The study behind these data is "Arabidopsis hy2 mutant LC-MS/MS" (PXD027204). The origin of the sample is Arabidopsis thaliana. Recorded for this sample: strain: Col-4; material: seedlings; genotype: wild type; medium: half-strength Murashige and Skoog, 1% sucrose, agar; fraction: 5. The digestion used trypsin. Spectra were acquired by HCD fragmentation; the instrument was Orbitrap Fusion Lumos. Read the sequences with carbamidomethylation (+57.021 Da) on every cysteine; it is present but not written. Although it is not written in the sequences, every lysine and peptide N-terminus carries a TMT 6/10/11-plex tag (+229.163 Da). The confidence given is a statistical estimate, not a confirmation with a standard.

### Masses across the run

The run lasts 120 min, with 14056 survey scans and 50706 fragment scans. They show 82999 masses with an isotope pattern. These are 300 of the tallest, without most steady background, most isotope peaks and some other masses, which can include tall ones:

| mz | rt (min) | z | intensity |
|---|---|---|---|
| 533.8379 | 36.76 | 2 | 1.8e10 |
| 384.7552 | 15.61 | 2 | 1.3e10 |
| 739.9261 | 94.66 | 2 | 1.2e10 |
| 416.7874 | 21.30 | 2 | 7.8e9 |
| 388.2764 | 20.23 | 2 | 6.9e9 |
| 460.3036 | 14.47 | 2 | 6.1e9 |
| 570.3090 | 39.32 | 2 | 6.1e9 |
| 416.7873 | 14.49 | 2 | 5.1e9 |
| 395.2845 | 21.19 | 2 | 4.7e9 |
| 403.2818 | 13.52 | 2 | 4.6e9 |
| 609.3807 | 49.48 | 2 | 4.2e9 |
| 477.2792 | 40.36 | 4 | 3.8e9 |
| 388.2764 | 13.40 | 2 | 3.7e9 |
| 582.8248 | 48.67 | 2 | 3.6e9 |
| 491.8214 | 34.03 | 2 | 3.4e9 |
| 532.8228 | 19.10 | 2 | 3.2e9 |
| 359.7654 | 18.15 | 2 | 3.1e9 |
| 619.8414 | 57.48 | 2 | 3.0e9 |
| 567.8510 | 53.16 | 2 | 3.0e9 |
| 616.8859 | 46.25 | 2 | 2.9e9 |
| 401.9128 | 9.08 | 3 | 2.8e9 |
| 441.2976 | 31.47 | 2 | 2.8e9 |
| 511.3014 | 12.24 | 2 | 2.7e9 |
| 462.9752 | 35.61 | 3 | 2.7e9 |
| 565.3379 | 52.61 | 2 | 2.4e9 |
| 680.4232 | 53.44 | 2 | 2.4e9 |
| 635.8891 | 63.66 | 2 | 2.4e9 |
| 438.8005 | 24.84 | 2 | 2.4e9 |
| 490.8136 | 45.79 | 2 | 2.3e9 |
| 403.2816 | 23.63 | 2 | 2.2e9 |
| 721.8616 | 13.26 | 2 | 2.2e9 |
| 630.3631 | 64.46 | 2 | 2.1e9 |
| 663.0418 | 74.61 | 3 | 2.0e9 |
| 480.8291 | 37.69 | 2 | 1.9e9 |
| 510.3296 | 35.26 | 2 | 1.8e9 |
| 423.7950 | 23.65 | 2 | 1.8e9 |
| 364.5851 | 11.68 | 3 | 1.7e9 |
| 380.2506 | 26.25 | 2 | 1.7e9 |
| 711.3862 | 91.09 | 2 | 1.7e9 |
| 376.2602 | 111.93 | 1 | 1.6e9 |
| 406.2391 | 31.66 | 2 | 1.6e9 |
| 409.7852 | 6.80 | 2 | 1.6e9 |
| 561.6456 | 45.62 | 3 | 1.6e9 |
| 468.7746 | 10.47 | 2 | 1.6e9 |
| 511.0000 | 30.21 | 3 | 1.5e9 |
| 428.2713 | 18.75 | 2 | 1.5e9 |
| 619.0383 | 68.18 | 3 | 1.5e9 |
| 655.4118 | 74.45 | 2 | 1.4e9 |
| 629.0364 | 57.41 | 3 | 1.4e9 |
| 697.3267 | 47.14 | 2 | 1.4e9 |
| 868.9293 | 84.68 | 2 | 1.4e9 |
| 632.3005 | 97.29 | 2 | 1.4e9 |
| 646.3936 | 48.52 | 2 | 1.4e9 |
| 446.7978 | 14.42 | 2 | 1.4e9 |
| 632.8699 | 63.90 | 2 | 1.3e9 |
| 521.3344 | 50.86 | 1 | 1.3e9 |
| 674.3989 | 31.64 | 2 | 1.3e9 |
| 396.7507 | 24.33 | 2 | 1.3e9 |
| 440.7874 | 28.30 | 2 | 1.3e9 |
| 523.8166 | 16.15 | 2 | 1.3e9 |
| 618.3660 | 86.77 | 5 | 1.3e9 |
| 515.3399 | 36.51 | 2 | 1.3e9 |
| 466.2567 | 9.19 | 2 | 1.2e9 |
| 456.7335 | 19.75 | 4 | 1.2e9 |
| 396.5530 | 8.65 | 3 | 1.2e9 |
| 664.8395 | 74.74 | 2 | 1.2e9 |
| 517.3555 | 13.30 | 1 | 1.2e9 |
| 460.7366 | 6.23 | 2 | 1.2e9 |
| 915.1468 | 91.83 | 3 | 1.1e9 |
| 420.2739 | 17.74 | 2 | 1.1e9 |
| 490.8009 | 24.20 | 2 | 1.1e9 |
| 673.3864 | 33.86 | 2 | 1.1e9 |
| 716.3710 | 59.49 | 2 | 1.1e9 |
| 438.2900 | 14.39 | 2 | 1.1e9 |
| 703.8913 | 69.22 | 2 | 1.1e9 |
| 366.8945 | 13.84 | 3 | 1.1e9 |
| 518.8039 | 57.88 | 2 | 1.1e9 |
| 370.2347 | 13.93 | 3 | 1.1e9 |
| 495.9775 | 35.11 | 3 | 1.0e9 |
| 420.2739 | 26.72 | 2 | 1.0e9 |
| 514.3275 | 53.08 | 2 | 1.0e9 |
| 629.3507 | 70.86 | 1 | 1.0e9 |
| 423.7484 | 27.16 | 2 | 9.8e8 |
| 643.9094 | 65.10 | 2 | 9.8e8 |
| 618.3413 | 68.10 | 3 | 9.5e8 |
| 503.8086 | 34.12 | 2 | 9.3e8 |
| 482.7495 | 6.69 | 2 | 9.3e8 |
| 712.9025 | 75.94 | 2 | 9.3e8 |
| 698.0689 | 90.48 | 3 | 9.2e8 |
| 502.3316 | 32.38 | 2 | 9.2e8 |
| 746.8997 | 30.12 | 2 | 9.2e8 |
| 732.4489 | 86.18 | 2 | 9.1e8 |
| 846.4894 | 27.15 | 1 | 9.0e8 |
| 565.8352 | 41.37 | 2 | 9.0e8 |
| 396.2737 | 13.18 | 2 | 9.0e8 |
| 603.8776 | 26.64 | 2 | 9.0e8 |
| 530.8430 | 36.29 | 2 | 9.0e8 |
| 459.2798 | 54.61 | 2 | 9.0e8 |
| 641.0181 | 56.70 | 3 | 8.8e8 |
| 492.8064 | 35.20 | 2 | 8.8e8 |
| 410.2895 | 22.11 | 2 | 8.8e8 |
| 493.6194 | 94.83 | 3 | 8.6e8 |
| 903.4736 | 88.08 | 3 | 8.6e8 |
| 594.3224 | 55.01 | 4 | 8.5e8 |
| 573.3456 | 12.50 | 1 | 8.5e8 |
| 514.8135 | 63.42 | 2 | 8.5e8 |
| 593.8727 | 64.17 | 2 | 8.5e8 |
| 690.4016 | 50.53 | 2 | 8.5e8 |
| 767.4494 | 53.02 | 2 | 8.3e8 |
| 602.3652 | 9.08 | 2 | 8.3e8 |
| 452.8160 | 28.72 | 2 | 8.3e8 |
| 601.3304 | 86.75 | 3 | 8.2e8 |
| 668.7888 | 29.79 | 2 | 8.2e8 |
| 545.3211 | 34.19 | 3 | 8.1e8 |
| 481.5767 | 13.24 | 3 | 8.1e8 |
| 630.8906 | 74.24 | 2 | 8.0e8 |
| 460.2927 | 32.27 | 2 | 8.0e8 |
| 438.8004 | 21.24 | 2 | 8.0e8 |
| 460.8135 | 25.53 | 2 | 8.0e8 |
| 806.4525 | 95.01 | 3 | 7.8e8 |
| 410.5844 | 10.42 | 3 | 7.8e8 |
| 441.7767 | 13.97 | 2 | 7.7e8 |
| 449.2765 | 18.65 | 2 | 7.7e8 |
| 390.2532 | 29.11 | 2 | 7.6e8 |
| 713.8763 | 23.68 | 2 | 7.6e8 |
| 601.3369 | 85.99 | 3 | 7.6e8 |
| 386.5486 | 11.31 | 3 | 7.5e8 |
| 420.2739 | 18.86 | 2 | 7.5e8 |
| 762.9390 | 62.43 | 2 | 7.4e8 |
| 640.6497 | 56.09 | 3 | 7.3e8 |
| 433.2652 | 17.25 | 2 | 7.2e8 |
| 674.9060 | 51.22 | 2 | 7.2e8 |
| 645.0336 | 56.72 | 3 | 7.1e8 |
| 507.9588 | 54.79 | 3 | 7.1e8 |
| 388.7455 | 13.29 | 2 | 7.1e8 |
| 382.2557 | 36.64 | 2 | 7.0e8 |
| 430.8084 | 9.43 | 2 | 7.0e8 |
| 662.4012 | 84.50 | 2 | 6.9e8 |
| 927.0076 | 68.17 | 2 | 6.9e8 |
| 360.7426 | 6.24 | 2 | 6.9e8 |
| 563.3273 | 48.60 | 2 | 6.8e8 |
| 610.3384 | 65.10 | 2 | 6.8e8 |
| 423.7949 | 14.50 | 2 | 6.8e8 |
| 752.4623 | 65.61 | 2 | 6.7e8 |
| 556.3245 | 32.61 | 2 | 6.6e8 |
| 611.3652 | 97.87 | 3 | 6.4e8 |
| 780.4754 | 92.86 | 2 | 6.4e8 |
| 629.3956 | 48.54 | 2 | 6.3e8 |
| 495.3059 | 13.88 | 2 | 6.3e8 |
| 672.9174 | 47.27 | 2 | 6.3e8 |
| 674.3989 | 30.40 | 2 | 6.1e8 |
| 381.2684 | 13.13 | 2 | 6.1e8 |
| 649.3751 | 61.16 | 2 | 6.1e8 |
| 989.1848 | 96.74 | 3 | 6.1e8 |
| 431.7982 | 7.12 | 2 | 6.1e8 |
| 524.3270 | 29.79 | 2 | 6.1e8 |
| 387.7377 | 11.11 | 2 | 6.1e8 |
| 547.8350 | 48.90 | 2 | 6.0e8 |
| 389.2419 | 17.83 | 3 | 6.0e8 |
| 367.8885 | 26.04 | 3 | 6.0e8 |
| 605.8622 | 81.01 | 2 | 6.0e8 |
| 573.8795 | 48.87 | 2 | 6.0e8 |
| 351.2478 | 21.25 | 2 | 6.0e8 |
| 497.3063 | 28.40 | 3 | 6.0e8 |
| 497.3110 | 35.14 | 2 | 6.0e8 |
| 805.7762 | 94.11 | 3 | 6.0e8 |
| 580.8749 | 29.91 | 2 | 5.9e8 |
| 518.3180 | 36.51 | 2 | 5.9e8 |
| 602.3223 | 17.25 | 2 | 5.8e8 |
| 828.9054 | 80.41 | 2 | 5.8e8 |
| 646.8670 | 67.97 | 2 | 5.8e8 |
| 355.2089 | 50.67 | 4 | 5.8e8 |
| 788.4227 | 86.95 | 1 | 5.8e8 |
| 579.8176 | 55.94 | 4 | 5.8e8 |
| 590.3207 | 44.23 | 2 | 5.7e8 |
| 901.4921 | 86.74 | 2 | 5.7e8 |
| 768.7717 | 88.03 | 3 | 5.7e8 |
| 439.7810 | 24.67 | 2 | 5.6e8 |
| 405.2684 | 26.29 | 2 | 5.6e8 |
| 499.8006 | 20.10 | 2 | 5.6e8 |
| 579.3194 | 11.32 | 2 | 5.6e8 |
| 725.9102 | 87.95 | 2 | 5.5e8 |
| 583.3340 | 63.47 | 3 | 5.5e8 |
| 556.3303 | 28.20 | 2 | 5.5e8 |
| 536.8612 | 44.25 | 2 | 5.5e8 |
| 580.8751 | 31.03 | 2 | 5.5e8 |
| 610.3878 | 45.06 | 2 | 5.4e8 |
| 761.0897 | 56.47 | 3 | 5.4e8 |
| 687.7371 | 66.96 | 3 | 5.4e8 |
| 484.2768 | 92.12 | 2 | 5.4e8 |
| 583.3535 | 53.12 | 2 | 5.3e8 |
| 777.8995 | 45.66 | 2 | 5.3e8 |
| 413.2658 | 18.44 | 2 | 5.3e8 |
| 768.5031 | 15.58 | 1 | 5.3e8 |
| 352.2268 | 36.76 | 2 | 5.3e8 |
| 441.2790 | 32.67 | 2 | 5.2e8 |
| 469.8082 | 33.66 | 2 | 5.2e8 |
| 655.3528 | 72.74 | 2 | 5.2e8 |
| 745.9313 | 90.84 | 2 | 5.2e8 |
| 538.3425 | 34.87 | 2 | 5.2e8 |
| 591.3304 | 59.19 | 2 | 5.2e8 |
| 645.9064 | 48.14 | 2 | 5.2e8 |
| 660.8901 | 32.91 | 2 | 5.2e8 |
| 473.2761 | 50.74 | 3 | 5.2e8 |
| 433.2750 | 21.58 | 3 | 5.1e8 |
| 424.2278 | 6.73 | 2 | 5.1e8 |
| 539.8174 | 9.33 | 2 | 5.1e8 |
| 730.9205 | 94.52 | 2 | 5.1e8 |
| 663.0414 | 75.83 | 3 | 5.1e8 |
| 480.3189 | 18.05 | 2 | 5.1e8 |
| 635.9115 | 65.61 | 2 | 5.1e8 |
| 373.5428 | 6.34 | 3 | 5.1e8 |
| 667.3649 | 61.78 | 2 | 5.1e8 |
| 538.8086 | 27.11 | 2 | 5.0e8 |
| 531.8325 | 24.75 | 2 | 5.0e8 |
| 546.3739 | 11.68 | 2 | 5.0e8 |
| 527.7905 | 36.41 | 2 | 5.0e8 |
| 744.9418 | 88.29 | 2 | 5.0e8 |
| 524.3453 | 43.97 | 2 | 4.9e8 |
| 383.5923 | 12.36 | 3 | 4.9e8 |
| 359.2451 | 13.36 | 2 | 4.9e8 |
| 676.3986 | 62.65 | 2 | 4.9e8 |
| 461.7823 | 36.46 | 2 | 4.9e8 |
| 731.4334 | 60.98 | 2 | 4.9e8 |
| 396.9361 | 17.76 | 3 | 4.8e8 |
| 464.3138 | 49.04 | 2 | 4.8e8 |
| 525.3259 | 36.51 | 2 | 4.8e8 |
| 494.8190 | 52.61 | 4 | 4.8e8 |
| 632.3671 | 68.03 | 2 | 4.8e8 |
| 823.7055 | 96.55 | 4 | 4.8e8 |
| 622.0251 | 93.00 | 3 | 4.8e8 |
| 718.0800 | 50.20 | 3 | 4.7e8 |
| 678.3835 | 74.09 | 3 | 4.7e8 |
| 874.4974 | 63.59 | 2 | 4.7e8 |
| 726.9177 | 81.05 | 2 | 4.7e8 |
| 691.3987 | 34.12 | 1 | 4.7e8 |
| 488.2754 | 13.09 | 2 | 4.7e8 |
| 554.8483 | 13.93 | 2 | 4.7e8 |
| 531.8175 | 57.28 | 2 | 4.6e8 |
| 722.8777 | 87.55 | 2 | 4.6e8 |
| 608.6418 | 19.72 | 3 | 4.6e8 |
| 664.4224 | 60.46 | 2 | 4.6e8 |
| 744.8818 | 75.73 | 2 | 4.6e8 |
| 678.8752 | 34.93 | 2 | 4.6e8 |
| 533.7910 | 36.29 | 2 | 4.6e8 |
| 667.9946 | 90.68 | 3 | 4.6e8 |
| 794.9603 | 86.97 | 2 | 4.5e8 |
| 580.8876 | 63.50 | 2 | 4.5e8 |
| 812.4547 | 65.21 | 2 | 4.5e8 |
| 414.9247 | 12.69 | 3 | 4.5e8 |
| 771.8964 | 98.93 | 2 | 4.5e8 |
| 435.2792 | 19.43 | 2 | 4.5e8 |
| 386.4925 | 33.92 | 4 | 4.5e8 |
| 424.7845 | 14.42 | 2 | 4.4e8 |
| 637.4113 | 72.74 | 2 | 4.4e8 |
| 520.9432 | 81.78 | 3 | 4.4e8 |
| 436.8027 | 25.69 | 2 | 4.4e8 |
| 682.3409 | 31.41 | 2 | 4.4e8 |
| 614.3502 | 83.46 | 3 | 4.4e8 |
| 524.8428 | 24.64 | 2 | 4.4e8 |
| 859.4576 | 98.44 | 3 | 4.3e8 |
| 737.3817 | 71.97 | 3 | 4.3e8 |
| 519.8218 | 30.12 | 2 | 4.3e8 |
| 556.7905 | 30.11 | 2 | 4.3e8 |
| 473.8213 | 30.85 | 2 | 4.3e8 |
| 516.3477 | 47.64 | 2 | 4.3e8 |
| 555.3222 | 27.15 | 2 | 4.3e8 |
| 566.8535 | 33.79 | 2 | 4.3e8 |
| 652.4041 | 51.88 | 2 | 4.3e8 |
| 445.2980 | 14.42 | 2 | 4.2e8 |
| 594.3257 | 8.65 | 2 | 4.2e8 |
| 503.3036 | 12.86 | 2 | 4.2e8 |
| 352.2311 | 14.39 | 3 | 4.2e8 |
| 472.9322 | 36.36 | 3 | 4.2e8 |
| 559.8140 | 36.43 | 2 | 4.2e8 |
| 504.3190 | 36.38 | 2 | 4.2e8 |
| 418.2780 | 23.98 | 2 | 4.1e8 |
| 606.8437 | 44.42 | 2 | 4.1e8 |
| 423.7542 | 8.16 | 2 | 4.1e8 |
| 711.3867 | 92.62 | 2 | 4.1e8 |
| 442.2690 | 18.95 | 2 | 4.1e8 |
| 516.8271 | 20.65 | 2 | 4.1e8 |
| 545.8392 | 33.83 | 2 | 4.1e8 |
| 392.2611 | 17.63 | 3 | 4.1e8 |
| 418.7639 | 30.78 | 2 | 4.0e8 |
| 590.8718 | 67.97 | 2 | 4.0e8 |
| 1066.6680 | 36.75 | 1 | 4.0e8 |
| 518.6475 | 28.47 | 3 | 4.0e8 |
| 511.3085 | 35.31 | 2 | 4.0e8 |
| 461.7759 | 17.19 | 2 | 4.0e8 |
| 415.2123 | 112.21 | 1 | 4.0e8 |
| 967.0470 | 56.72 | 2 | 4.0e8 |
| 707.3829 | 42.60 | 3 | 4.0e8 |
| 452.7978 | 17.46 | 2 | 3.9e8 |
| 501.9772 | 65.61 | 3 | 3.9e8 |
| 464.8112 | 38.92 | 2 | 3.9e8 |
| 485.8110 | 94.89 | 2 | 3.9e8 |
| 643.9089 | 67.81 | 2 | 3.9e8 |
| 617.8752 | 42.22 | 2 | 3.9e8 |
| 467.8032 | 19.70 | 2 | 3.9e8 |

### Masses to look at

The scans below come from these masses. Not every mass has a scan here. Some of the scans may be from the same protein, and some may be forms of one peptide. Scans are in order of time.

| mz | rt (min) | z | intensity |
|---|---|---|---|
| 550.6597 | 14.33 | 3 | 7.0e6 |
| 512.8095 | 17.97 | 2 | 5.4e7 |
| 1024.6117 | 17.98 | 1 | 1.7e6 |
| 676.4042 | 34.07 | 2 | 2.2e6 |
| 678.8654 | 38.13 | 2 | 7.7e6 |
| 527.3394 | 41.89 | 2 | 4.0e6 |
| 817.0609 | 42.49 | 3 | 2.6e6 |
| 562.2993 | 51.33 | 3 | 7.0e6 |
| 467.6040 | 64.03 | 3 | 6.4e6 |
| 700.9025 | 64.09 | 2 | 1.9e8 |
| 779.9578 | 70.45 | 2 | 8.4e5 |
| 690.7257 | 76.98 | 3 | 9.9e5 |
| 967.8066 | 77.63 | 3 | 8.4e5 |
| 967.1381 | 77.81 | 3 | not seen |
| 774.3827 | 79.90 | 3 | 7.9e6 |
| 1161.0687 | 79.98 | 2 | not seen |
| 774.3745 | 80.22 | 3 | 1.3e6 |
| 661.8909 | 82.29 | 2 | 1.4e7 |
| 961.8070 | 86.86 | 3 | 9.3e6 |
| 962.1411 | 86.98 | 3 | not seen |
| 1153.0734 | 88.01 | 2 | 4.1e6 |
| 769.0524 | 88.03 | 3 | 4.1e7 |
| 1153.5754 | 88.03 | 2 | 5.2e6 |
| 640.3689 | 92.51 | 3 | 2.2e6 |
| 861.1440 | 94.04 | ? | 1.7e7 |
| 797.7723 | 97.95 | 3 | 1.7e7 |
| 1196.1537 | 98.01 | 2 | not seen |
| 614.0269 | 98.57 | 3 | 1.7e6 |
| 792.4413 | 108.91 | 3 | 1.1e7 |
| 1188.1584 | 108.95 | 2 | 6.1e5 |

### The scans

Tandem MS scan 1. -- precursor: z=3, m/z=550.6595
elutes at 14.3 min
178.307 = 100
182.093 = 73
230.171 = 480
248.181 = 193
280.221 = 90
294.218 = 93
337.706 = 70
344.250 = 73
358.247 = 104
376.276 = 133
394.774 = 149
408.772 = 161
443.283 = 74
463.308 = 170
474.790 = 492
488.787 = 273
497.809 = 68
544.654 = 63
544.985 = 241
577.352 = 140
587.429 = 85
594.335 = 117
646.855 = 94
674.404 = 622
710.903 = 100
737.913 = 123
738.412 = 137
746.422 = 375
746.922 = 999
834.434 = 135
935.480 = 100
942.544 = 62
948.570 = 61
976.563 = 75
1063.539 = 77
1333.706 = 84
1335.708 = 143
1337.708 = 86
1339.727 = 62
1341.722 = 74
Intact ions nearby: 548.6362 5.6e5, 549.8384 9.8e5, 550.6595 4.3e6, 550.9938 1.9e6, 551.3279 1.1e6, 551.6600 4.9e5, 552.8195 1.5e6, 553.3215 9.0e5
ID: KQTCPNSK
Confidence: very strong
Fragment assignments:
230.171 whole tag
294.218 b1^2+
337.706 y4^2+
358.247 b2^2+
376.276 y1
408.772 b3^2+
463.308 y2
488.787 b4^2+
544.654 precursor-18^3+
544.985 precursor-17^3+
577.352 y3
587.429 b1
594.335 b6^2+
674.404 y4
834.434 y5
935.480 y6
948.570 a4
976.563 b4
1063.539 y7

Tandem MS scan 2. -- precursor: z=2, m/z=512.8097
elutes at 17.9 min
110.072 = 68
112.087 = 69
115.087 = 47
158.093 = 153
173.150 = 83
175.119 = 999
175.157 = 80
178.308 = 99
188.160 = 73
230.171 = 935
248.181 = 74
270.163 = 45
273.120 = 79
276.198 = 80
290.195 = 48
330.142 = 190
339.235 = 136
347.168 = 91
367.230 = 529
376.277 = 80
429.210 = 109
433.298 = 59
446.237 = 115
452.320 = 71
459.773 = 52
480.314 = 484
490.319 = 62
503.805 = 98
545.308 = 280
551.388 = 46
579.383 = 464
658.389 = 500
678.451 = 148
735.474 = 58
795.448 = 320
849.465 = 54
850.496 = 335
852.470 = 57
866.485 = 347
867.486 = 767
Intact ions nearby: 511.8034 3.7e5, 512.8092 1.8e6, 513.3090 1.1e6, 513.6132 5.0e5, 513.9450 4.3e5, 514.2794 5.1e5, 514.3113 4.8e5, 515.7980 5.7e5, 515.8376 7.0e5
ID: HLVVGDR
Confidence: very strong
Fragment assignments:
110.072 Imm-H
112.087 Imm-R-17
158.093 y1-17
175.119 y1
230.171 whole tag
273.120 y2-17
330.142 y3-17
339.235 a1
347.168 y3
367.230 b1
429.210 y4-17
446.237 y4
452.320 a2
480.314 b2
503.805 precursor-18^2+
545.308 y5
551.388 a3
579.383 b3
658.389 y6
678.451 b4
735.474 b5
850.496 b6

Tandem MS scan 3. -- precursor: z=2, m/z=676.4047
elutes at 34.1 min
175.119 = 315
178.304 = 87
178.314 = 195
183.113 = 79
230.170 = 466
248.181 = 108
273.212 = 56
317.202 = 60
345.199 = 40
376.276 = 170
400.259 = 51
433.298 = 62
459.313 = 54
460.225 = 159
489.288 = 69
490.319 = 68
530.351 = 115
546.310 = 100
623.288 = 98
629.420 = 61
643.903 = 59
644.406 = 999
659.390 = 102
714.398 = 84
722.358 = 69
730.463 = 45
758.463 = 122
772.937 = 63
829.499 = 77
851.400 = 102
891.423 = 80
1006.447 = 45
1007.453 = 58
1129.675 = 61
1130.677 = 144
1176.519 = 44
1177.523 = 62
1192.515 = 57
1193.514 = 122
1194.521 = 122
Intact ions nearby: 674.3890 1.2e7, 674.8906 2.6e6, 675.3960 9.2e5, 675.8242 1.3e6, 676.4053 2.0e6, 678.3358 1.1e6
ID: STQLVAM[Oxidation]K
Confidence: strong
Fragment assignments:
230.170 whole tag
317.202 b1
376.276 y1
459.313 y2-64
530.351 y3-64
546.310 b3
629.420 y4-64
644.406 precursor-64^2+
659.390 b4
730.463 a5
758.463 b5
829.499 b6

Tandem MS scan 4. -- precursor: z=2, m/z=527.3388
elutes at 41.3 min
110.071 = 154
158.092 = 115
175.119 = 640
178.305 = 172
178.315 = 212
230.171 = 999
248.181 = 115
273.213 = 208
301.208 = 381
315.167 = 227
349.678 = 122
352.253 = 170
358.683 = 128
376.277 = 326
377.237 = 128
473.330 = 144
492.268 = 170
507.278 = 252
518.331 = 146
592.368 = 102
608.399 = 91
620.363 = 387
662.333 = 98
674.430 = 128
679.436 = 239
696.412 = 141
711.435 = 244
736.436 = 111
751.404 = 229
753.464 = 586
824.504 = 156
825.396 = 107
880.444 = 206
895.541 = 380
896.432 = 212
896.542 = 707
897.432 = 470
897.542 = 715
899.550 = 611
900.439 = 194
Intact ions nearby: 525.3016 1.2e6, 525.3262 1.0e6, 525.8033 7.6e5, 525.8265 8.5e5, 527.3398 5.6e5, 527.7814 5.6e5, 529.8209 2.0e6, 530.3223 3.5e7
ID: APPLALSR
Confidence: strong
Fragment assignments:
158.092 y1-17
175.119 y1
230.171 whole tag
273.213 a1
301.208 b1
377.237 y7^2+
518.331 precursor-18^2+
608.399 b4
679.436 b5
736.436 y7-17
753.464 y7

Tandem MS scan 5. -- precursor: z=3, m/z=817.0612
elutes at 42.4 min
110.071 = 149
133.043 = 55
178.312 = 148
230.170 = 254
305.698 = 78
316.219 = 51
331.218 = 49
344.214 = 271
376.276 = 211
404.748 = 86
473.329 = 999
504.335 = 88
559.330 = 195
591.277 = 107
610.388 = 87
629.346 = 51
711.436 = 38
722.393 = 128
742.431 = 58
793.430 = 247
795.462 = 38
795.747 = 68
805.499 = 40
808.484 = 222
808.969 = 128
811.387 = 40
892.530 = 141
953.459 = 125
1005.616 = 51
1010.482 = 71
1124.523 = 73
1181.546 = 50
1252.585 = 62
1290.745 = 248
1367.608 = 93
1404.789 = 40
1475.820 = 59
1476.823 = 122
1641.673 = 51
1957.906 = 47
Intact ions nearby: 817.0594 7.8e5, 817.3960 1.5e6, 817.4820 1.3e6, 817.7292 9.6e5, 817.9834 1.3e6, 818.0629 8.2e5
ID: TLDYACGNGADCNPTHPK
Confidence: very strong
Fragment assignments:
110.071 Imm-H
133.043 Imm-C(cam)
230.170 whole tag
305.698 y3^2+
331.218 b1
376.276 y1
404.748 y5^2+
473.329 y2
559.330 b3
610.388 y3
711.436 y4
722.393 b4
793.430 b5
808.484 y5
811.387 precursor-17^3+
953.459 b6
1010.482 b7
1124.523 b8
1181.546 b9
1252.585 b10
1367.608 b11
1641.673 b13
Probable co-eluting peptide: NPSTISTTVQK (2+), giving y2 504.335, b4 629.346, b5 742.431, y5 805.499, y6 892.530, y7 1005.616, y10 1290.745

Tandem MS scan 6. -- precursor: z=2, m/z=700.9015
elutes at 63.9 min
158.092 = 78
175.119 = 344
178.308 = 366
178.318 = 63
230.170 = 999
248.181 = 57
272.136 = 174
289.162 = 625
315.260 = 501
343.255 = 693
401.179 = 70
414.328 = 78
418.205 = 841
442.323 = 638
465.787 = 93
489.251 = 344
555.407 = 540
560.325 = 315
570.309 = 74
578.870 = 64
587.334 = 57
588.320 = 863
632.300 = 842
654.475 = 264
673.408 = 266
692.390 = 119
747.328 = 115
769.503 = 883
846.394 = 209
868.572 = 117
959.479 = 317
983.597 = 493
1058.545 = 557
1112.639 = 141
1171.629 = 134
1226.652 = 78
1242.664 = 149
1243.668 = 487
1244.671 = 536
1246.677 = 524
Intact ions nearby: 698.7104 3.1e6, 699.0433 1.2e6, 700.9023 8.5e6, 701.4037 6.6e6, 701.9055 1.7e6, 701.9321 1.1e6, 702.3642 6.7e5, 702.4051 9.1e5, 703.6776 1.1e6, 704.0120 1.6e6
ID: IVIVDVDENR
Confidence: very strong
Fragment assignments:
158.092 y1-17
175.119 y1
230.170 whole tag
272.136 y2-17
289.162 y2
315.260 a1
343.255 b1
401.179 y3-17
414.328 a2
418.205 y3
442.323 b2
555.407 b3
632.300 y5
654.475 b4
692.390 precursor-17^2+
747.328 y6
769.503 b5
846.394 y7
868.572 b6
959.479 y8
983.597 b7
1058.545 y9
1112.639 b8

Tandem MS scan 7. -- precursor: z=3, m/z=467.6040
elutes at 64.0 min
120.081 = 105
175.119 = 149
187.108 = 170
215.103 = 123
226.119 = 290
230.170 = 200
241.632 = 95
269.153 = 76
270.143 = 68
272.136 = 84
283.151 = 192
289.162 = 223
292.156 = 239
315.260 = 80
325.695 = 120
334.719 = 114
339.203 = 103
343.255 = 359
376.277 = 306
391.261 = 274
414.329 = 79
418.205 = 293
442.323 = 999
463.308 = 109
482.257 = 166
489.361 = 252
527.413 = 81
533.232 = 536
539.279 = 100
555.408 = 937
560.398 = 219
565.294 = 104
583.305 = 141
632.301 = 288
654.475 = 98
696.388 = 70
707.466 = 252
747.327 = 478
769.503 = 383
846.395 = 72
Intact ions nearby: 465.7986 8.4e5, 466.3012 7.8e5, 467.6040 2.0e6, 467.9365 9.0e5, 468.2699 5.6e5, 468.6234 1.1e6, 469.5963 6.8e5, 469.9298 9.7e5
Same neutral mass as scan 6, in a different charge state and at about the same time. The peaks in common include that scan's b4, b5, y1, y2, y3, y5, y6 and y7.
ID: IVIVDVDENR
Confidence: very strong
Fragment assignments:
175.119 y1
187.108 internal-VD-28
215.103 internal-VD
230.170 whole tag
272.136 y2-17
289.162 y2
315.260 a1
343.255 b1
414.329 a2
418.205 y3
442.323 b2
527.413 a3
533.232 y4
555.408 b3
632.301 y5
654.475 b4
747.327 y6
769.503 b5
846.395 y7
Probable co-eluting peptide: DHTLFALK (3+), giving y1 376.277, b2 482.257, y2 489.361, y3 560.398, b3 583.305, b4 696.388, y4 707.466

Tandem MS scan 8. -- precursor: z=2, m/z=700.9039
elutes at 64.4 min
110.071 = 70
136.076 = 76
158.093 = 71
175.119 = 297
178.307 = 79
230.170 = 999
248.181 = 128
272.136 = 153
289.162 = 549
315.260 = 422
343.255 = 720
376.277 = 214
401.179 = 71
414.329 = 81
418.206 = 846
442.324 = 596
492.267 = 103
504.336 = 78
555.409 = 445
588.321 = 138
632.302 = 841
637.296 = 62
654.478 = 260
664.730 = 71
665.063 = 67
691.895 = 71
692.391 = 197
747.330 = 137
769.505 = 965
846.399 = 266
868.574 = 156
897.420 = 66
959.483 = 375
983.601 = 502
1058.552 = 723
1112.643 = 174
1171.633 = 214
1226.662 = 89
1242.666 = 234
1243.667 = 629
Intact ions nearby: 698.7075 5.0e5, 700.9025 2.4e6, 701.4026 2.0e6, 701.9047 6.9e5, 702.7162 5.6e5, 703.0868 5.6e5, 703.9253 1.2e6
The same neutral mass as scan 7, at another charge and at about the same time. Recurring here: scan 7's b4, b5, y1, y2, y3, y5, y6 and y7.
ID: IVIVDVDENR
Confidence: very strong
Fragment assignments:
158.093 y1-17
175.119 y1
230.170 whole tag
272.136 y2-17
289.162 y2
315.260 a1
343.255 b1
401.179 y3-17
414.329 a2
418.206 y3
442.324 b2
555.409 b3
632.302 y5
654.478 b4
691.895 precursor-18^2+
692.391 precursor-17^2+
747.330 y6
769.505 b5
846.399 y7
868.574 b6
959.483 y8
983.601 b7
1058.552 y9
1112.643 b8

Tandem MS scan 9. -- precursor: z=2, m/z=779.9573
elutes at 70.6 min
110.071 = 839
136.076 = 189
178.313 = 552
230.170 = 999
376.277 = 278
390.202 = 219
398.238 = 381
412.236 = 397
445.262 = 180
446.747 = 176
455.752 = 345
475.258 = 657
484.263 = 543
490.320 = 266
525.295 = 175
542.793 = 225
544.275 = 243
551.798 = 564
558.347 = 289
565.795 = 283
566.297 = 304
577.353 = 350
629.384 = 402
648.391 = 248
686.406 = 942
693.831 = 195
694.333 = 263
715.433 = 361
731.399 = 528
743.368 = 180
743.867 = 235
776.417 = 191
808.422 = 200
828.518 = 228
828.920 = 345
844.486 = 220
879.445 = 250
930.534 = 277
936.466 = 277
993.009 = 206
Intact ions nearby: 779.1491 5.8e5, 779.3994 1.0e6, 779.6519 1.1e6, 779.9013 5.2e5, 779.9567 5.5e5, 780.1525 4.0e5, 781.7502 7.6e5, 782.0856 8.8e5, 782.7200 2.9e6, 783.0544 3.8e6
ID: CILDLPNQK
Confidence: moderate
Fragment assignments:
230.170 whole tag
376.277 y1
390.202 b1
715.433 y4
731.399 b4
828.518 y5
844.486 b5

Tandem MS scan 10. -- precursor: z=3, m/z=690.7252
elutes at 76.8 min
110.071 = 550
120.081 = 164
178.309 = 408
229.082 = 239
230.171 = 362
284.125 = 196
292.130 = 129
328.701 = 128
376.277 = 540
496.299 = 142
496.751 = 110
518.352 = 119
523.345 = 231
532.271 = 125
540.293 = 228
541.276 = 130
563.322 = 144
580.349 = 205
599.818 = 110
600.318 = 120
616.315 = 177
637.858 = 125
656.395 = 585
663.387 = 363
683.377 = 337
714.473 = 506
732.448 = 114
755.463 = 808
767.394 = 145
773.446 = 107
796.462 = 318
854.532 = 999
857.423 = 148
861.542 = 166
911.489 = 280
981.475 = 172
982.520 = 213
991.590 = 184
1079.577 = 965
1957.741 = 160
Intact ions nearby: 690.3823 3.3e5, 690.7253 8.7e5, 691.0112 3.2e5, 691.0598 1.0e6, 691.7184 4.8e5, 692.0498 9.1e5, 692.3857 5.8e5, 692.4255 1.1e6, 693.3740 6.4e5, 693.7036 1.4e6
ID: LANQVVHPADLCFK
Confidence: very strong
Fragment assignments:
110.071 Imm-H
120.081 Imm-F
230.171 whole tag
284.125 internal-PAD
376.277 y1
496.299 b7^2+
523.345 y2
540.293 y7^2+
580.349 b9^2+
599.818 y8-18^2+
600.318 y8-18^2+ iso1
637.858 b10^2+
656.395 b4
683.377 y3
755.463 b5
796.462 y4
854.532 b6
911.489 y5
982.520 y6
991.590 b7
1079.577 y7

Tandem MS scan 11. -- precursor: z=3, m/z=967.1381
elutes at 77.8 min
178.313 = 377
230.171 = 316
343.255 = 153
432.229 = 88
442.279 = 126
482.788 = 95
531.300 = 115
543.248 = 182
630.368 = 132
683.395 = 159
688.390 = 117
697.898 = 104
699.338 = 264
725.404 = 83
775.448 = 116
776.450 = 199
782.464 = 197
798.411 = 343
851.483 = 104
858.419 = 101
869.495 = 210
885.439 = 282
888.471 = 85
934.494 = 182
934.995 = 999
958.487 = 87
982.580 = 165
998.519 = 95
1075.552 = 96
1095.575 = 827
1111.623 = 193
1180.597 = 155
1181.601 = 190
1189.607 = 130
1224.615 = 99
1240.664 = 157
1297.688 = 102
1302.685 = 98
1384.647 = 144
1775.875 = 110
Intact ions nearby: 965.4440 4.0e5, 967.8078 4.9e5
ID: LPENVSLEEGAM[Oxidation]CEPLSVGVHACR
Confidence: very strong
Fragment assignments:
230.171 whole tag
343.255 b1
543.248 y4
683.395 b4
699.338 y6
782.464 b5
798.411 y7
851.483 b6-18
869.495 b6
885.439 y8
982.580 b7
998.519 y9
1095.575 y10
1111.623 b8
1224.615 y11
1240.664 b9
1297.688 b10
1384.647 y12
Probable co-eluting peptide: DSVVLSGGPDYAVPLGR (2+), giving b2 432.229, y4 442.279, b3 531.300, b4 630.368, y7 775.448

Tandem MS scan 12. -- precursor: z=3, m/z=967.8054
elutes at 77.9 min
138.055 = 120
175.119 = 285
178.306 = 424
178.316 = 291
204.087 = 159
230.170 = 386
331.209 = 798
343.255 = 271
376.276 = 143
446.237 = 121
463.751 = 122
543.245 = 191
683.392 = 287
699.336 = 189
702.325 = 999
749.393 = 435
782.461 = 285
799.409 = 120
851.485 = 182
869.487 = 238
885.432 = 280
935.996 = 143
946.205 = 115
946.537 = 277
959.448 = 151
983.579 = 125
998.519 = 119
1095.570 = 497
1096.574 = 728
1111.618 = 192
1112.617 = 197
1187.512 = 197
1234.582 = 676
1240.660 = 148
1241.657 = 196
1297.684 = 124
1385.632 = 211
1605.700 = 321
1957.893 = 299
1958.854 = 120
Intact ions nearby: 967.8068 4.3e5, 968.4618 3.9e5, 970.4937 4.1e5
ID: LPENVSLEEGAM[Oxidation]CEPLSVGVHACR as its M+2 isotope
Confidence: very strong
Fragment assignments:
175.119 y1
230.170 whole tag
343.255 b1
543.245 y4
683.392 b4
699.336 y6
782.461 b5
851.485 b6-18
869.487 b6
885.432 y8
998.519 y9
1095.570 y10
1096.574 y10 iso1
1111.618 b8
1112.617 b8 iso1
1240.660 b9
1241.657 b9 iso1
1297.684 b10

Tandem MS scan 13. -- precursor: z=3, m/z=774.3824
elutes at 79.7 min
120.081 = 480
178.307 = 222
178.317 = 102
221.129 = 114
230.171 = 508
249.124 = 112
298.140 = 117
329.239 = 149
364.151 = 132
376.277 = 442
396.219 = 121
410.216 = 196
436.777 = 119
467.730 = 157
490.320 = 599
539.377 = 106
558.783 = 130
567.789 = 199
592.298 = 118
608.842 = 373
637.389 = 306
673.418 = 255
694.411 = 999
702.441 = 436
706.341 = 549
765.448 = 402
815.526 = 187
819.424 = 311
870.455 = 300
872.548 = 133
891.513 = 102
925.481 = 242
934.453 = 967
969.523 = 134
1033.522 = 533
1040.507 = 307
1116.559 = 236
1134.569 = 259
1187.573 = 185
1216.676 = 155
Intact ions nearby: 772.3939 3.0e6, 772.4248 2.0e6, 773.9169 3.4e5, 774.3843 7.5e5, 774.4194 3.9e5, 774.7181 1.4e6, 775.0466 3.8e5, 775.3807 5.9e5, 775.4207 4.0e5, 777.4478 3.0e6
ID: AM[Oxidation]GSNIDVTFDCAGFNK
Confidence: very strong
Fragment assignments:
120.081 Imm-F
221.129 internal-TF-28
230.171 whole tag
249.124 internal-TF
364.151 internal-TFD
376.277 y1
490.320 y2
592.298 b4
637.389 y3
694.411 y4
706.341 b5
765.448 y5
819.424 b6
870.455 b7-64
925.481 y6
934.453 b7
969.523 b8-64
1033.522 b8
1040.507 y7
1116.559 b9-18
1134.569 b9
1187.573 y8

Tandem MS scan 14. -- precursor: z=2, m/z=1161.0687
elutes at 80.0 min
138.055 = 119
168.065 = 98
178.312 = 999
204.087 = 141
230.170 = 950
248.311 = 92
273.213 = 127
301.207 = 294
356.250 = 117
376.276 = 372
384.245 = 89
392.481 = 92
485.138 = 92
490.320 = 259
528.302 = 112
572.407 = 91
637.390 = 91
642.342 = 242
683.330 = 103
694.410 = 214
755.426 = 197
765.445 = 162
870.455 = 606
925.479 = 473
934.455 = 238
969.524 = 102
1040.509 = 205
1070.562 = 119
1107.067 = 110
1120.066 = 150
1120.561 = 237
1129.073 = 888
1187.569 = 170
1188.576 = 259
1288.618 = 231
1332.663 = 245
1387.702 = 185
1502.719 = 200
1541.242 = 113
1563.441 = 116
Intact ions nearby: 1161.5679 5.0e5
Same neutral mass as scan 13, at another charge and at about the same time. The peaks in common include that scan's y1, y2, y3, y4, y5, y6, y7 and y8.
ID: AM[Oxidation]GSNIDVTFDCAGFNK
Confidence: very strong
Fragment assignments:
230.170 whole tag
273.213 a1
301.207 b1
376.276 y1
384.245 b2-64
490.320 y2
528.302 b4-64
637.390 y3
642.342 b5-64
694.410 y4
755.426 b6-64
765.445 y5
870.455 b7-64
925.479 y6
934.455 b7
969.524 b8-64
1040.509 y7
1129.073 precursor-64^2+
1187.569 y8
1288.618 y9
1332.663 b11-64
1387.702 y10
1502.719 y11

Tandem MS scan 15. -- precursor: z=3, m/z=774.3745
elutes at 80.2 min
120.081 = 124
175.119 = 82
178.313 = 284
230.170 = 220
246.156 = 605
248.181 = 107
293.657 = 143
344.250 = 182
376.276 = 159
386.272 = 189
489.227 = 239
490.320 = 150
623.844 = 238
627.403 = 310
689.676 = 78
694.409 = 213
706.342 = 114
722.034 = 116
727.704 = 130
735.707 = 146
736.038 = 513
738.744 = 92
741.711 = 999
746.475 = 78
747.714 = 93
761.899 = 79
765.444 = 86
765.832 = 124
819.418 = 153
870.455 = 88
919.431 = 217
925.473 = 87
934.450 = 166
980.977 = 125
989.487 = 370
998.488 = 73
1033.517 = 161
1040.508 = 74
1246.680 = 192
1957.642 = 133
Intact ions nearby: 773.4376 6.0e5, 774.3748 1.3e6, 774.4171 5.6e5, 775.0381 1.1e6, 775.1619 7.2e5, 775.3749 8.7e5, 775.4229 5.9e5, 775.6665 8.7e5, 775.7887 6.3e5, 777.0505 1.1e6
The same neutral mass as scan 14, in a different charge state and at about the same time. The peaks in common include that scan's b7, y1, y2, y4, y5, y6 and y7.
ID: AM[Oxidation]GSNIDVTFDCAGFNK
Confidence: strong
Fragment assignments:
120.081 Imm-F
230.170 whole tag
376.276 y1
490.320 y2
694.409 y4
706.342 b5
765.444 y5
819.418 b6
870.455 b7-64
925.473 y6
934.450 b7
1033.517 b8
1040.508 y7

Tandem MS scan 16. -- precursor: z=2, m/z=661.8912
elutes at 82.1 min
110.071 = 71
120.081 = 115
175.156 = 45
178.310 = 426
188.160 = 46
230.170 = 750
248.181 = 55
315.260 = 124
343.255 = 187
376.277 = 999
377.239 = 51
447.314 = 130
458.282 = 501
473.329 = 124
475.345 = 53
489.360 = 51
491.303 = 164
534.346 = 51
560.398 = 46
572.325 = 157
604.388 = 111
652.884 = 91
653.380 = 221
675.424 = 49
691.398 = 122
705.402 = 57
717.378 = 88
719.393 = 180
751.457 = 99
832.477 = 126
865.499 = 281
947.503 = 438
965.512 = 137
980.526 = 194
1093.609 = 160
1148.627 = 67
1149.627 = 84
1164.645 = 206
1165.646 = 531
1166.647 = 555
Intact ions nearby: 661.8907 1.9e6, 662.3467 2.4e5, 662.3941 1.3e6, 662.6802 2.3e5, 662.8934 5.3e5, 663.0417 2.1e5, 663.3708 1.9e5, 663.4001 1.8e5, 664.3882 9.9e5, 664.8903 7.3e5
ID: LDNFLDK
Confidence: very strong
Fragment assignments:
120.081 Imm-F
230.170 whole tag
315.260 a1
343.255 b1
376.277 y1
458.282 b2
491.303 y2
572.325 b3
604.388 y3
652.884 precursor-18^2+
653.380 precursor-17^2+
691.398 a4
719.393 b4
751.457 y4
832.477 b5
865.499 y5
947.503 b6
980.526 y6

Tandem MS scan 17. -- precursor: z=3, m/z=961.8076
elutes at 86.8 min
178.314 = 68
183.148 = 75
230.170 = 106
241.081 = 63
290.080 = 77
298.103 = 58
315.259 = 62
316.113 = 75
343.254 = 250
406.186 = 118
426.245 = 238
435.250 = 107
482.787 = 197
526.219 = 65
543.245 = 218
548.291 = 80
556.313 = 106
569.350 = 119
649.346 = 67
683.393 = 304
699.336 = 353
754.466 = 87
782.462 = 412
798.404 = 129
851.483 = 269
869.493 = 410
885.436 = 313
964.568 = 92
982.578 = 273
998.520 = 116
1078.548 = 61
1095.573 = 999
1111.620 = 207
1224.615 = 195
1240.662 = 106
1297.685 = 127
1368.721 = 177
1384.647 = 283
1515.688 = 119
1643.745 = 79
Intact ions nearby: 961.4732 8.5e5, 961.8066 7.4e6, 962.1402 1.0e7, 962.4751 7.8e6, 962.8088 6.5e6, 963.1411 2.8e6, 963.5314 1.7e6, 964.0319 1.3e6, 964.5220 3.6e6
Against scan 11, the neutral mass is about 15.99 Da lighter. The peaks in common include that scan's y4, y6, y7, y8, y9, y10, y11 and y12.
ID: LPENVSLEEGAMCEPLSVGVHACR
Confidence: very strong
Fragment assignments:
230.170 whole tag
290.080 internal-CE
298.103 internal-EEG-18
315.259 a1
316.113 internal-EEG
343.254 b1
406.186 y3
526.219 y4-17
543.245 y4
548.291 y10^2+
569.350 b3
683.393 b4
699.336 y6
754.466 a5
782.462 b5
798.404 y7
851.483 b6-18
869.493 b6
885.436 y8
964.568 b7-18
982.578 b7
998.520 y9
1078.548 y10-17
1095.573 y10
1111.620 b8
1224.615 y11
1240.662 b9
1297.685 b10
1368.721 b11
1384.647 y12
1515.688 y13
1643.745 y15

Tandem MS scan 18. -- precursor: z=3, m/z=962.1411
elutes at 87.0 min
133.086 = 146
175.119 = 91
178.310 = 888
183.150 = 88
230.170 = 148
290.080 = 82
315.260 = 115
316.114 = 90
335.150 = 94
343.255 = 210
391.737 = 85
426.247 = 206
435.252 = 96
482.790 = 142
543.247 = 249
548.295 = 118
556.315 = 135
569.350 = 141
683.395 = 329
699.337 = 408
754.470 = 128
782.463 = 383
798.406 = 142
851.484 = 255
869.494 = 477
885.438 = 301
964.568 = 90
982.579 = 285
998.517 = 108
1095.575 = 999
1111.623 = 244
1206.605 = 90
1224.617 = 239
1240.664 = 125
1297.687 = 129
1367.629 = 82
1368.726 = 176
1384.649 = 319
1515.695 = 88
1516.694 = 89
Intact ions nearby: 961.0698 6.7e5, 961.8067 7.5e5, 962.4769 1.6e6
ID: LPENVSLEEGAMCEPLSVGVHACR as its M+1 isotope
Confidence: very strong
Fragment assignments:
175.119 y1
230.170 whole tag
290.080 internal-CE
315.260 a1
316.114 internal-EEG
335.150 y2
343.255 b1
543.247 y4
548.295 y10^2+
569.350 b3
683.395 b4
699.337 y6
754.470 a5
782.463 b5
798.406 y7
851.484 b6-18
869.494 b6
885.438 y8
964.568 b7-18
982.579 b7
998.517 y9
1095.575 y10
1111.623 b8
1206.605 y11-18
1224.617 y11
1240.664 b9
1297.687 b10
1367.629 y12-17
1368.726 b11
1384.649 y12
1515.695 y13
1516.694 y13 iso1

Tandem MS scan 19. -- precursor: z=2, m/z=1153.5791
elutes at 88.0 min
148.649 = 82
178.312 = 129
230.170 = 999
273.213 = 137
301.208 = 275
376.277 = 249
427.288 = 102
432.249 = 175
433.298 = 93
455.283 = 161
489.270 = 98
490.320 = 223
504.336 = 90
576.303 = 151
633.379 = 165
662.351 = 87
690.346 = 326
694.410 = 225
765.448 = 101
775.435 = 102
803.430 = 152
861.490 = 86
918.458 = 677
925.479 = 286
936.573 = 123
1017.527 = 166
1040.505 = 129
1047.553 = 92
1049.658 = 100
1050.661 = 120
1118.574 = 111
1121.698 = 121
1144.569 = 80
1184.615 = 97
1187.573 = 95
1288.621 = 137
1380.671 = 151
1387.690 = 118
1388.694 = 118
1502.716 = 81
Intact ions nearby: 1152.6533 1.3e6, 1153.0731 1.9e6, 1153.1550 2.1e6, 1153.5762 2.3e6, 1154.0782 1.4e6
ID: AMGSNIDVTFDCAGFNK as its M+1 isotope
Confidence: very strong
Fragment assignments:
230.170 whole tag
273.213 a1
301.208 b1
376.277 y1
432.249 b2
489.270 b3
490.320 y2
576.303 b4
662.351 a5
690.346 b5
694.410 y4
765.448 y5
775.435 a6
803.430 b6
918.458 b7
925.479 y6
1017.527 b8
1040.505 y7
1118.574 b9
1144.569 precursor-17^2+
1187.573 y8
1288.621 y9
1380.671 b11
1387.690 y10
1388.694 y10 iso1
1502.716 y11

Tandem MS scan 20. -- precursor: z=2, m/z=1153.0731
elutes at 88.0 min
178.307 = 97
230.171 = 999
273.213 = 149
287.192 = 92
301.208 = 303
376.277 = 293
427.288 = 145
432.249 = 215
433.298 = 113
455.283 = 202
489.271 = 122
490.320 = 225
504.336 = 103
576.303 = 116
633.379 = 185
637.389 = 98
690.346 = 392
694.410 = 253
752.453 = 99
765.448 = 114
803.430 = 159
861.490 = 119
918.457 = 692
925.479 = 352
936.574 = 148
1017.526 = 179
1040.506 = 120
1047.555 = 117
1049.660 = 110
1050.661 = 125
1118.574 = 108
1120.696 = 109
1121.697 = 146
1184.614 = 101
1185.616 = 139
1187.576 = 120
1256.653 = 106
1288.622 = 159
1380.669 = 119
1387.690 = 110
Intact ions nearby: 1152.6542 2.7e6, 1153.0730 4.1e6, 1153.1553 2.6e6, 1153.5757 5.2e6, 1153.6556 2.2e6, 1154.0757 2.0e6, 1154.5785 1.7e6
Relative to scan 15, the neutral mass is about 15.97 Da lighter. The peaks in common include that scan's y1, y2, y4, y5, y6 and y7. Shifted by that mass: that scan's b6 to 803.430, b8 to 1017.526.
ID: AMGSNIDVTFDCAGFNK
Confidence: very strong
Fragment assignments:
230.171 whole tag
273.213 a1
301.208 b1
376.277 y1
432.249 b2
489.271 b3
490.320 y2
576.303 b4
637.389 y3
690.346 b5
694.410 y4
765.448 y5
803.430 b6
918.457 b7
925.479 y6
1017.526 b8
1040.506 y7
1118.574 b9
1187.576 y8
1288.622 y9
1380.669 b11
1387.690 y10
Probable co-eluting peptide: GPAPLSLALAHADIDEAGK (2+), giving y2 433.298, b3 455.283, y3 504.336, y4 633.379, b6 752.453, y6 861.490, b8 936.574, y8 1047.555, b9 1049.660, b10 1120.696, y9 1184.614

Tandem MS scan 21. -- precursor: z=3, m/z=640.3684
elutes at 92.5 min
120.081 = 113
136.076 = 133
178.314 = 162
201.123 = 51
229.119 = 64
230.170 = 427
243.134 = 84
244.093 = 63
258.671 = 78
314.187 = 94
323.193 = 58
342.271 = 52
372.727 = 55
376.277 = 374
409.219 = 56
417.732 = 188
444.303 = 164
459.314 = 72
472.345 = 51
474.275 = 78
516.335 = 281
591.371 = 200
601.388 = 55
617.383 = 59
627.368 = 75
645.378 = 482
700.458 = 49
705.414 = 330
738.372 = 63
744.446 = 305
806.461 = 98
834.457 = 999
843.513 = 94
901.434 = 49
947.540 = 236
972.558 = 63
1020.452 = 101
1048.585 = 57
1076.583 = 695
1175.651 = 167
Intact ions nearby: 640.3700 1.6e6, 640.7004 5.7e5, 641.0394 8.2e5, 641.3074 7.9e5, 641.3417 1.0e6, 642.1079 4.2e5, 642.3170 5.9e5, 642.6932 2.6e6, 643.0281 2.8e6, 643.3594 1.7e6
ID: none found

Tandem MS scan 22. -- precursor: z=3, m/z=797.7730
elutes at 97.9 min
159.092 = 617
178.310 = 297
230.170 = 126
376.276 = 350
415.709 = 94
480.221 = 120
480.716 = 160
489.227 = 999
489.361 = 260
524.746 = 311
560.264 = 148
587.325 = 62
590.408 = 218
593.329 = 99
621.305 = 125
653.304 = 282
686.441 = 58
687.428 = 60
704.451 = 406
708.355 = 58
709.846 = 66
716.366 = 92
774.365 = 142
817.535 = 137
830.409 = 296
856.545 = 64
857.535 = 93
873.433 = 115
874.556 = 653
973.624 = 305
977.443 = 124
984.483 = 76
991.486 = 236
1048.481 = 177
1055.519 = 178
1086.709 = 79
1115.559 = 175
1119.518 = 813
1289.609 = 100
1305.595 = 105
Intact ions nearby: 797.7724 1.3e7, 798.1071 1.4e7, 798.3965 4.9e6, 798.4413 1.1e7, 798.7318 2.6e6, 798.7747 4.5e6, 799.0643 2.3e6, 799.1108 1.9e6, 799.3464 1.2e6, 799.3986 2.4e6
ID: VEEENM[Oxidation]AAWLVGINTLK
Confidence: very strong
Fragment assignments:
159.092 Imm-W
230.170 whole tag
376.276 y1
489.361 y2
587.325 b3
590.408 y3
686.441 y4-18
687.428 y4-17
704.451 y4
716.366 b4
817.535 y5
830.409 b5
856.545 y6-18
857.535 y6-17
874.556 y6
973.624 y7
977.443 b6
984.483 b7-64
1048.481 b7
1055.519 b8-64
1086.709 y8
1119.518 b8
1305.595 b9

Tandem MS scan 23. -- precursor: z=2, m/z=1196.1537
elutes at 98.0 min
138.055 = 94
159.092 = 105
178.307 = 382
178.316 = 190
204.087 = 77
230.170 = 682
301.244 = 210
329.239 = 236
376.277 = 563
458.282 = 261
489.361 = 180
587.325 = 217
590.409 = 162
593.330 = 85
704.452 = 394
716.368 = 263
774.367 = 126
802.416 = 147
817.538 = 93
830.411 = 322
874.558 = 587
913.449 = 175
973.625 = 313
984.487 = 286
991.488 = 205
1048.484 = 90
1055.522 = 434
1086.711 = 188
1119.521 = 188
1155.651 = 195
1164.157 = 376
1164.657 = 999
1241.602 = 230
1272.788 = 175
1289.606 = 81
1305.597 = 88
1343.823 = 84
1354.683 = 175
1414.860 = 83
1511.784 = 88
The same neutral mass as scan 22, in a different charge state and at about the same time. Recurring here: that scan's y1, y2, y3, y4, y5, y6, y7 and y8.
ID: VEEENM[Oxidation]AAWLVGINTLK
Confidence: very strong
Fragment assignments:
159.092 Imm-W
230.170 whole tag
301.244 a1
329.239 b1
376.277 y1
458.282 b2
489.361 y2
587.325 b3
590.409 y3
704.452 y4
716.368 b4
802.416 a5
817.538 y5
830.411 b5
874.558 y6
913.449 b6-64
973.625 y7
984.487 b7-64
1048.484 b7
1055.522 b8-64
1086.711 y8
1119.521 b8
1164.157 precursor-64^2+
1164.657 precursor-64^2+ iso1
1241.602 b9-64
1272.788 y9
1305.597 b9
1343.823 y10
1354.683 b10-64
1414.860 y11

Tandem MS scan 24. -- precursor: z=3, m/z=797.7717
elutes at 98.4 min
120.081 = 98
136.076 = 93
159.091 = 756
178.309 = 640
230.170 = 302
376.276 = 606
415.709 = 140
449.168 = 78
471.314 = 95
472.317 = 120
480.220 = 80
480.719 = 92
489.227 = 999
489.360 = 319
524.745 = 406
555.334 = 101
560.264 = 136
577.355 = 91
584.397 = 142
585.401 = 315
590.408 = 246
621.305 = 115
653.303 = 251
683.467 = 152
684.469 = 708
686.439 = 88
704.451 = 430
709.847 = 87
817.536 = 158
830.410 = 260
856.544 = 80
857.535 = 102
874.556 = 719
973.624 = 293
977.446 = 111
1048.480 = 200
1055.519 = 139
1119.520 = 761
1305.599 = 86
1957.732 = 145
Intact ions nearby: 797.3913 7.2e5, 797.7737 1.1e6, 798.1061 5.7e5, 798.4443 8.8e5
Same neutral mass as scan 23, in a different charge state and at about the same time. The peaks in common include that scan's b9, y1, y2, y3, y4, y5, y6 and y7.
ID: VEEENM[Oxidation]AAWLVGINTLK
Confidence: very strong
Fragment assignments:
159.091 Imm-W
230.170 whole tag
376.276 y1
489.360 y2
590.408 y3
686.439 y4-18
704.451 y4
817.536 y5
830.410 b5
856.544 y6-18
857.535 y6-17
874.556 y6
973.624 y7
977.446 b6
1048.480 b7
1055.519 b8-64
1119.520 b8
1305.599 b9

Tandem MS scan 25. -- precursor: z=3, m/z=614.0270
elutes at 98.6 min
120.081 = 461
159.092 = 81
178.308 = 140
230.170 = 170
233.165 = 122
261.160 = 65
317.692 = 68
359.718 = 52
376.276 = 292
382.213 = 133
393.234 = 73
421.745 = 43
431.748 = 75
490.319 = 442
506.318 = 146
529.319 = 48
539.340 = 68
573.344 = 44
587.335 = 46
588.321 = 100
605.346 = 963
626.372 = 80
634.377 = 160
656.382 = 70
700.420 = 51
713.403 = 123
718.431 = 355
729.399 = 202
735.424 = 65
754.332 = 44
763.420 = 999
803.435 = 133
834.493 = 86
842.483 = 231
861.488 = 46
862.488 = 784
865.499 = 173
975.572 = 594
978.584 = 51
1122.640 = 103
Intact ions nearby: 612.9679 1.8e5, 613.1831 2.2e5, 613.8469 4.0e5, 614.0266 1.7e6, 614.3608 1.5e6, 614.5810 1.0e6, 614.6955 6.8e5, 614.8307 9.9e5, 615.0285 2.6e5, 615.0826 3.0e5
ID: YLQEVLFLN[Deamidated]NK
Confidence: very strong
Fragment assignments:
120.081 Imm-F
230.170 whole tag
233.165 internal-LF-28
261.160 internal-LF
359.718 y4^2+
376.276 y1
393.234 b1
490.319 y2
506.318 b2
587.335 y3-18
588.321 y3-17
605.346 y3
634.377 b3
700.420 y4-18
718.431 y4
735.424 a4
763.420 b4
834.493 a5
862.488 b5
865.499 y5
975.572 b6
978.584 y6
1122.640 b7

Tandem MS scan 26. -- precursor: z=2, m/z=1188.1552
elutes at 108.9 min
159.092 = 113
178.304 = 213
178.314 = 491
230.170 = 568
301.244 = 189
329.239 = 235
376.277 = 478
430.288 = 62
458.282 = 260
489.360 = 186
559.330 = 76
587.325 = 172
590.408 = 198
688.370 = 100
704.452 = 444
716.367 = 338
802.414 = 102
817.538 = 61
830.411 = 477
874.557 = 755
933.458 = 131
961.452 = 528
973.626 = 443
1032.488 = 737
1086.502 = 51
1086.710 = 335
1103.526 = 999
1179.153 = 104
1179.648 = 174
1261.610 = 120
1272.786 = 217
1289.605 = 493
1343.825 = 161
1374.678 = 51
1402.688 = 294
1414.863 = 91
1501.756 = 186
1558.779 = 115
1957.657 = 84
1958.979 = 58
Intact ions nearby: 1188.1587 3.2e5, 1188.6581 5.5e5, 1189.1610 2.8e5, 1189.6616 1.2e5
Against scan 23, this peptide measures about 16.00 Da lighter. The peaks in common include that scan's y4, y5, y6, y7, y8, y9, y10 and y11. Shifted by that mass: that scan's b7 to 1032.488, b8 to 1103.526, b9 to 1289.605.
ID: VEEENMAAWLVGINTLK
Confidence: very strong
Fragment assignments:
159.092 Imm-W
230.170 whole tag
301.244 a1
329.239 b1
376.277 y1
430.288 a2
458.282 b2
489.360 y2
559.330 a3
587.325 b3
590.408 y3
688.370 a4
704.452 y4
716.367 b4
802.414 a5
817.538 y5
830.411 b5
874.557 y6
933.458 a6
961.452 b6
973.626 y7
1032.488 b7
1086.502 b8-17
1086.710 y8
1103.526 b8
1179.153 precursor-18^2+
1179.648 precursor-17^2+
1261.610 a9
1272.786 y9
1289.605 b9
1343.825 y10
1402.688 b10
1414.863 y11
1501.756 b11
1558.779 b12

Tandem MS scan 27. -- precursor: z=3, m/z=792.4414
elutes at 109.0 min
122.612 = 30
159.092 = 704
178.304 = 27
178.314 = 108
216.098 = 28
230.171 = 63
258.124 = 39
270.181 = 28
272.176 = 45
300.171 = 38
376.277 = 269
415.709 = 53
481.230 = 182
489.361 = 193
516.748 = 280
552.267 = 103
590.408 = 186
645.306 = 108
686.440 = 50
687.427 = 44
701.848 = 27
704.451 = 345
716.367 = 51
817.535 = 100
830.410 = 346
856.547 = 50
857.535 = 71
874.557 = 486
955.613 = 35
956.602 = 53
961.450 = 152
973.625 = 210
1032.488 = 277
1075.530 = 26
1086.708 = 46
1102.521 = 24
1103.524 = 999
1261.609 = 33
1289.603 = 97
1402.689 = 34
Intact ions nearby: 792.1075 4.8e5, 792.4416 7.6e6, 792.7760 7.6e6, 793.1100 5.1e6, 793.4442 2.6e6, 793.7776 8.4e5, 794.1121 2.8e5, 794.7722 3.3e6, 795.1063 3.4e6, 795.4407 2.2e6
Same neutral mass as scan 26, at another charge and at about the same time. Shared peaks include scan 26's y1, y2, y3, y4, y5, y6, y7 and y8.
ID: VEEENMAAWLVGINTLK
Confidence: very strong
Fragment assignments:
159.092 Imm-W
216.098 internal-NT
230.171 whole tag
258.124 internal-AW
270.181 internal-LVG
272.176 internal-WL-28
300.171 internal-WL
376.277 y1
489.361 y2
590.408 y3
686.440 y4-18
687.427 y4-17
704.451 y4
716.367 b4
817.535 y5
830.410 b5
856.547 y6-18
857.535 y6-17
874.557 y6
955.613 y7-18
956.602 y7-17
961.450 b6
973.625 y7
1032.488 b7
1075.530 a8
1086.708 y8
1103.524 b8
1261.609 a9
1289.603 b9
1402.689 b10

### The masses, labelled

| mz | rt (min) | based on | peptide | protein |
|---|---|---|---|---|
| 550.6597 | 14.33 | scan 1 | KQTCPNSK | Leucine-rich repeat (LRR) family protein (A0A654EST8) |
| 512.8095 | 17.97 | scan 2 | HLVVGDR | SDH |
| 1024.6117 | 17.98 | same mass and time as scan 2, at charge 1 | HLVVGDR | SDH |
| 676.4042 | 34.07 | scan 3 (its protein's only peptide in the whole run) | STQLVAM[Oxidation]K | At5g51830 (rests on one peptide) |
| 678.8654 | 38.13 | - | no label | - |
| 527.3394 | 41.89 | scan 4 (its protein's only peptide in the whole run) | APPLALSR | LECRK41 (rests on one peptide) |
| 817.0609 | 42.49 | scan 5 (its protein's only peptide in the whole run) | TLDYACGNGADCNPTHPK | PDCB2 (rests on one peptide) |
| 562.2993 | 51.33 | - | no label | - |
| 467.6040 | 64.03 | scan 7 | IVIVDVDENR | SDH |
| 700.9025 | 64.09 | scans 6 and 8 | IVIVDVDENR | SDH |
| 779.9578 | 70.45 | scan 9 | CILDLPNQK (uncertain) | Leucine-rich repeat (LRR) family protein (A0A654EST8), if the peptide is right |
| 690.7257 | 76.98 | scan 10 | LANQVVHPADLCFK | SDH |
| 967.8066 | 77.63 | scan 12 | LPENVSLEEGAM[Oxidation]CEPLSVGVHACR as its M+2 isotope | SDH |
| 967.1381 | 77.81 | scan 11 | LPENVSLEEGAM[Oxidation]CEPLSVGVHACR | SDH |
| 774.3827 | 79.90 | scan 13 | AM[Oxidation]GSNIDVTFDCAGFNK | SDH |
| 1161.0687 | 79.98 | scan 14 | AM[Oxidation]GSNIDVTFDCAGFNK | SDH |
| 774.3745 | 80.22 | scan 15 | AM[Oxidation]GSNIDVTFDCAGFNK | SDH |
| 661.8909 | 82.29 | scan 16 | LDNFLDK | Leucine-rich repeat (LRR) family protein (A0A654EST8) |
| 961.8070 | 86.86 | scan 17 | LPENVSLEEGAMCEPLSVGVHACR | SDH |
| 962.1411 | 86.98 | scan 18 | LPENVSLEEGAMCEPLSVGVHACR as its M+1 isotope | SDH |
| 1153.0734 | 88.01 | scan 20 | AMGSNIDVTFDCAGFNK | SDH |
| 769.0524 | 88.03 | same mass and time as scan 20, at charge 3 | AMGSNIDVTFDCAGFNK | SDH |
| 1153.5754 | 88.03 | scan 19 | AMGSNIDVTFDCAGFNK as its M+1 isotope | SDH |
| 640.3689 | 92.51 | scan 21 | no label | - |
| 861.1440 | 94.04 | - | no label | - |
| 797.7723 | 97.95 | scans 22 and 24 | VEEENM[Oxidation]AAWLVGINTLK | SDH |
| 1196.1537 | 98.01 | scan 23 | VEEENM[Oxidation]AAWLVGINTLK | SDH |
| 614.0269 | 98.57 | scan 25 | YLQEVLFLN[Deamidated]NK | Leucine-rich repeat (LRR) family protein (A0A654EST8) |
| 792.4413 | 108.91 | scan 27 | VEEENMAAWLVGINTLK | SDH |
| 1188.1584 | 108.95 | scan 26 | VEEENMAAWLVGINTLK | SDH |

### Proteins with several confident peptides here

- Scans 1, 16 and 25: 3 peptides of Leucine-rich repeat (LRR) family protein (AN1_LOCUS4092, A0A654EST8). These scans cover residues 191-197, 317-327 and 442-449 of its 494 residues. Scan 9 may belong here too.
- Scans 2, 6, 7, 8, 10, 11, 12, 13, 14, 15, 17, 18, 19, 20, 22, 23, 24, 26 and 27: 6 peptides of Sorbitol dehydrogenase (SDH, Q9FJ95). These scans cover residues 14-30, 94-100, 138-175, 209-218 and 250-266 of its 364 residues.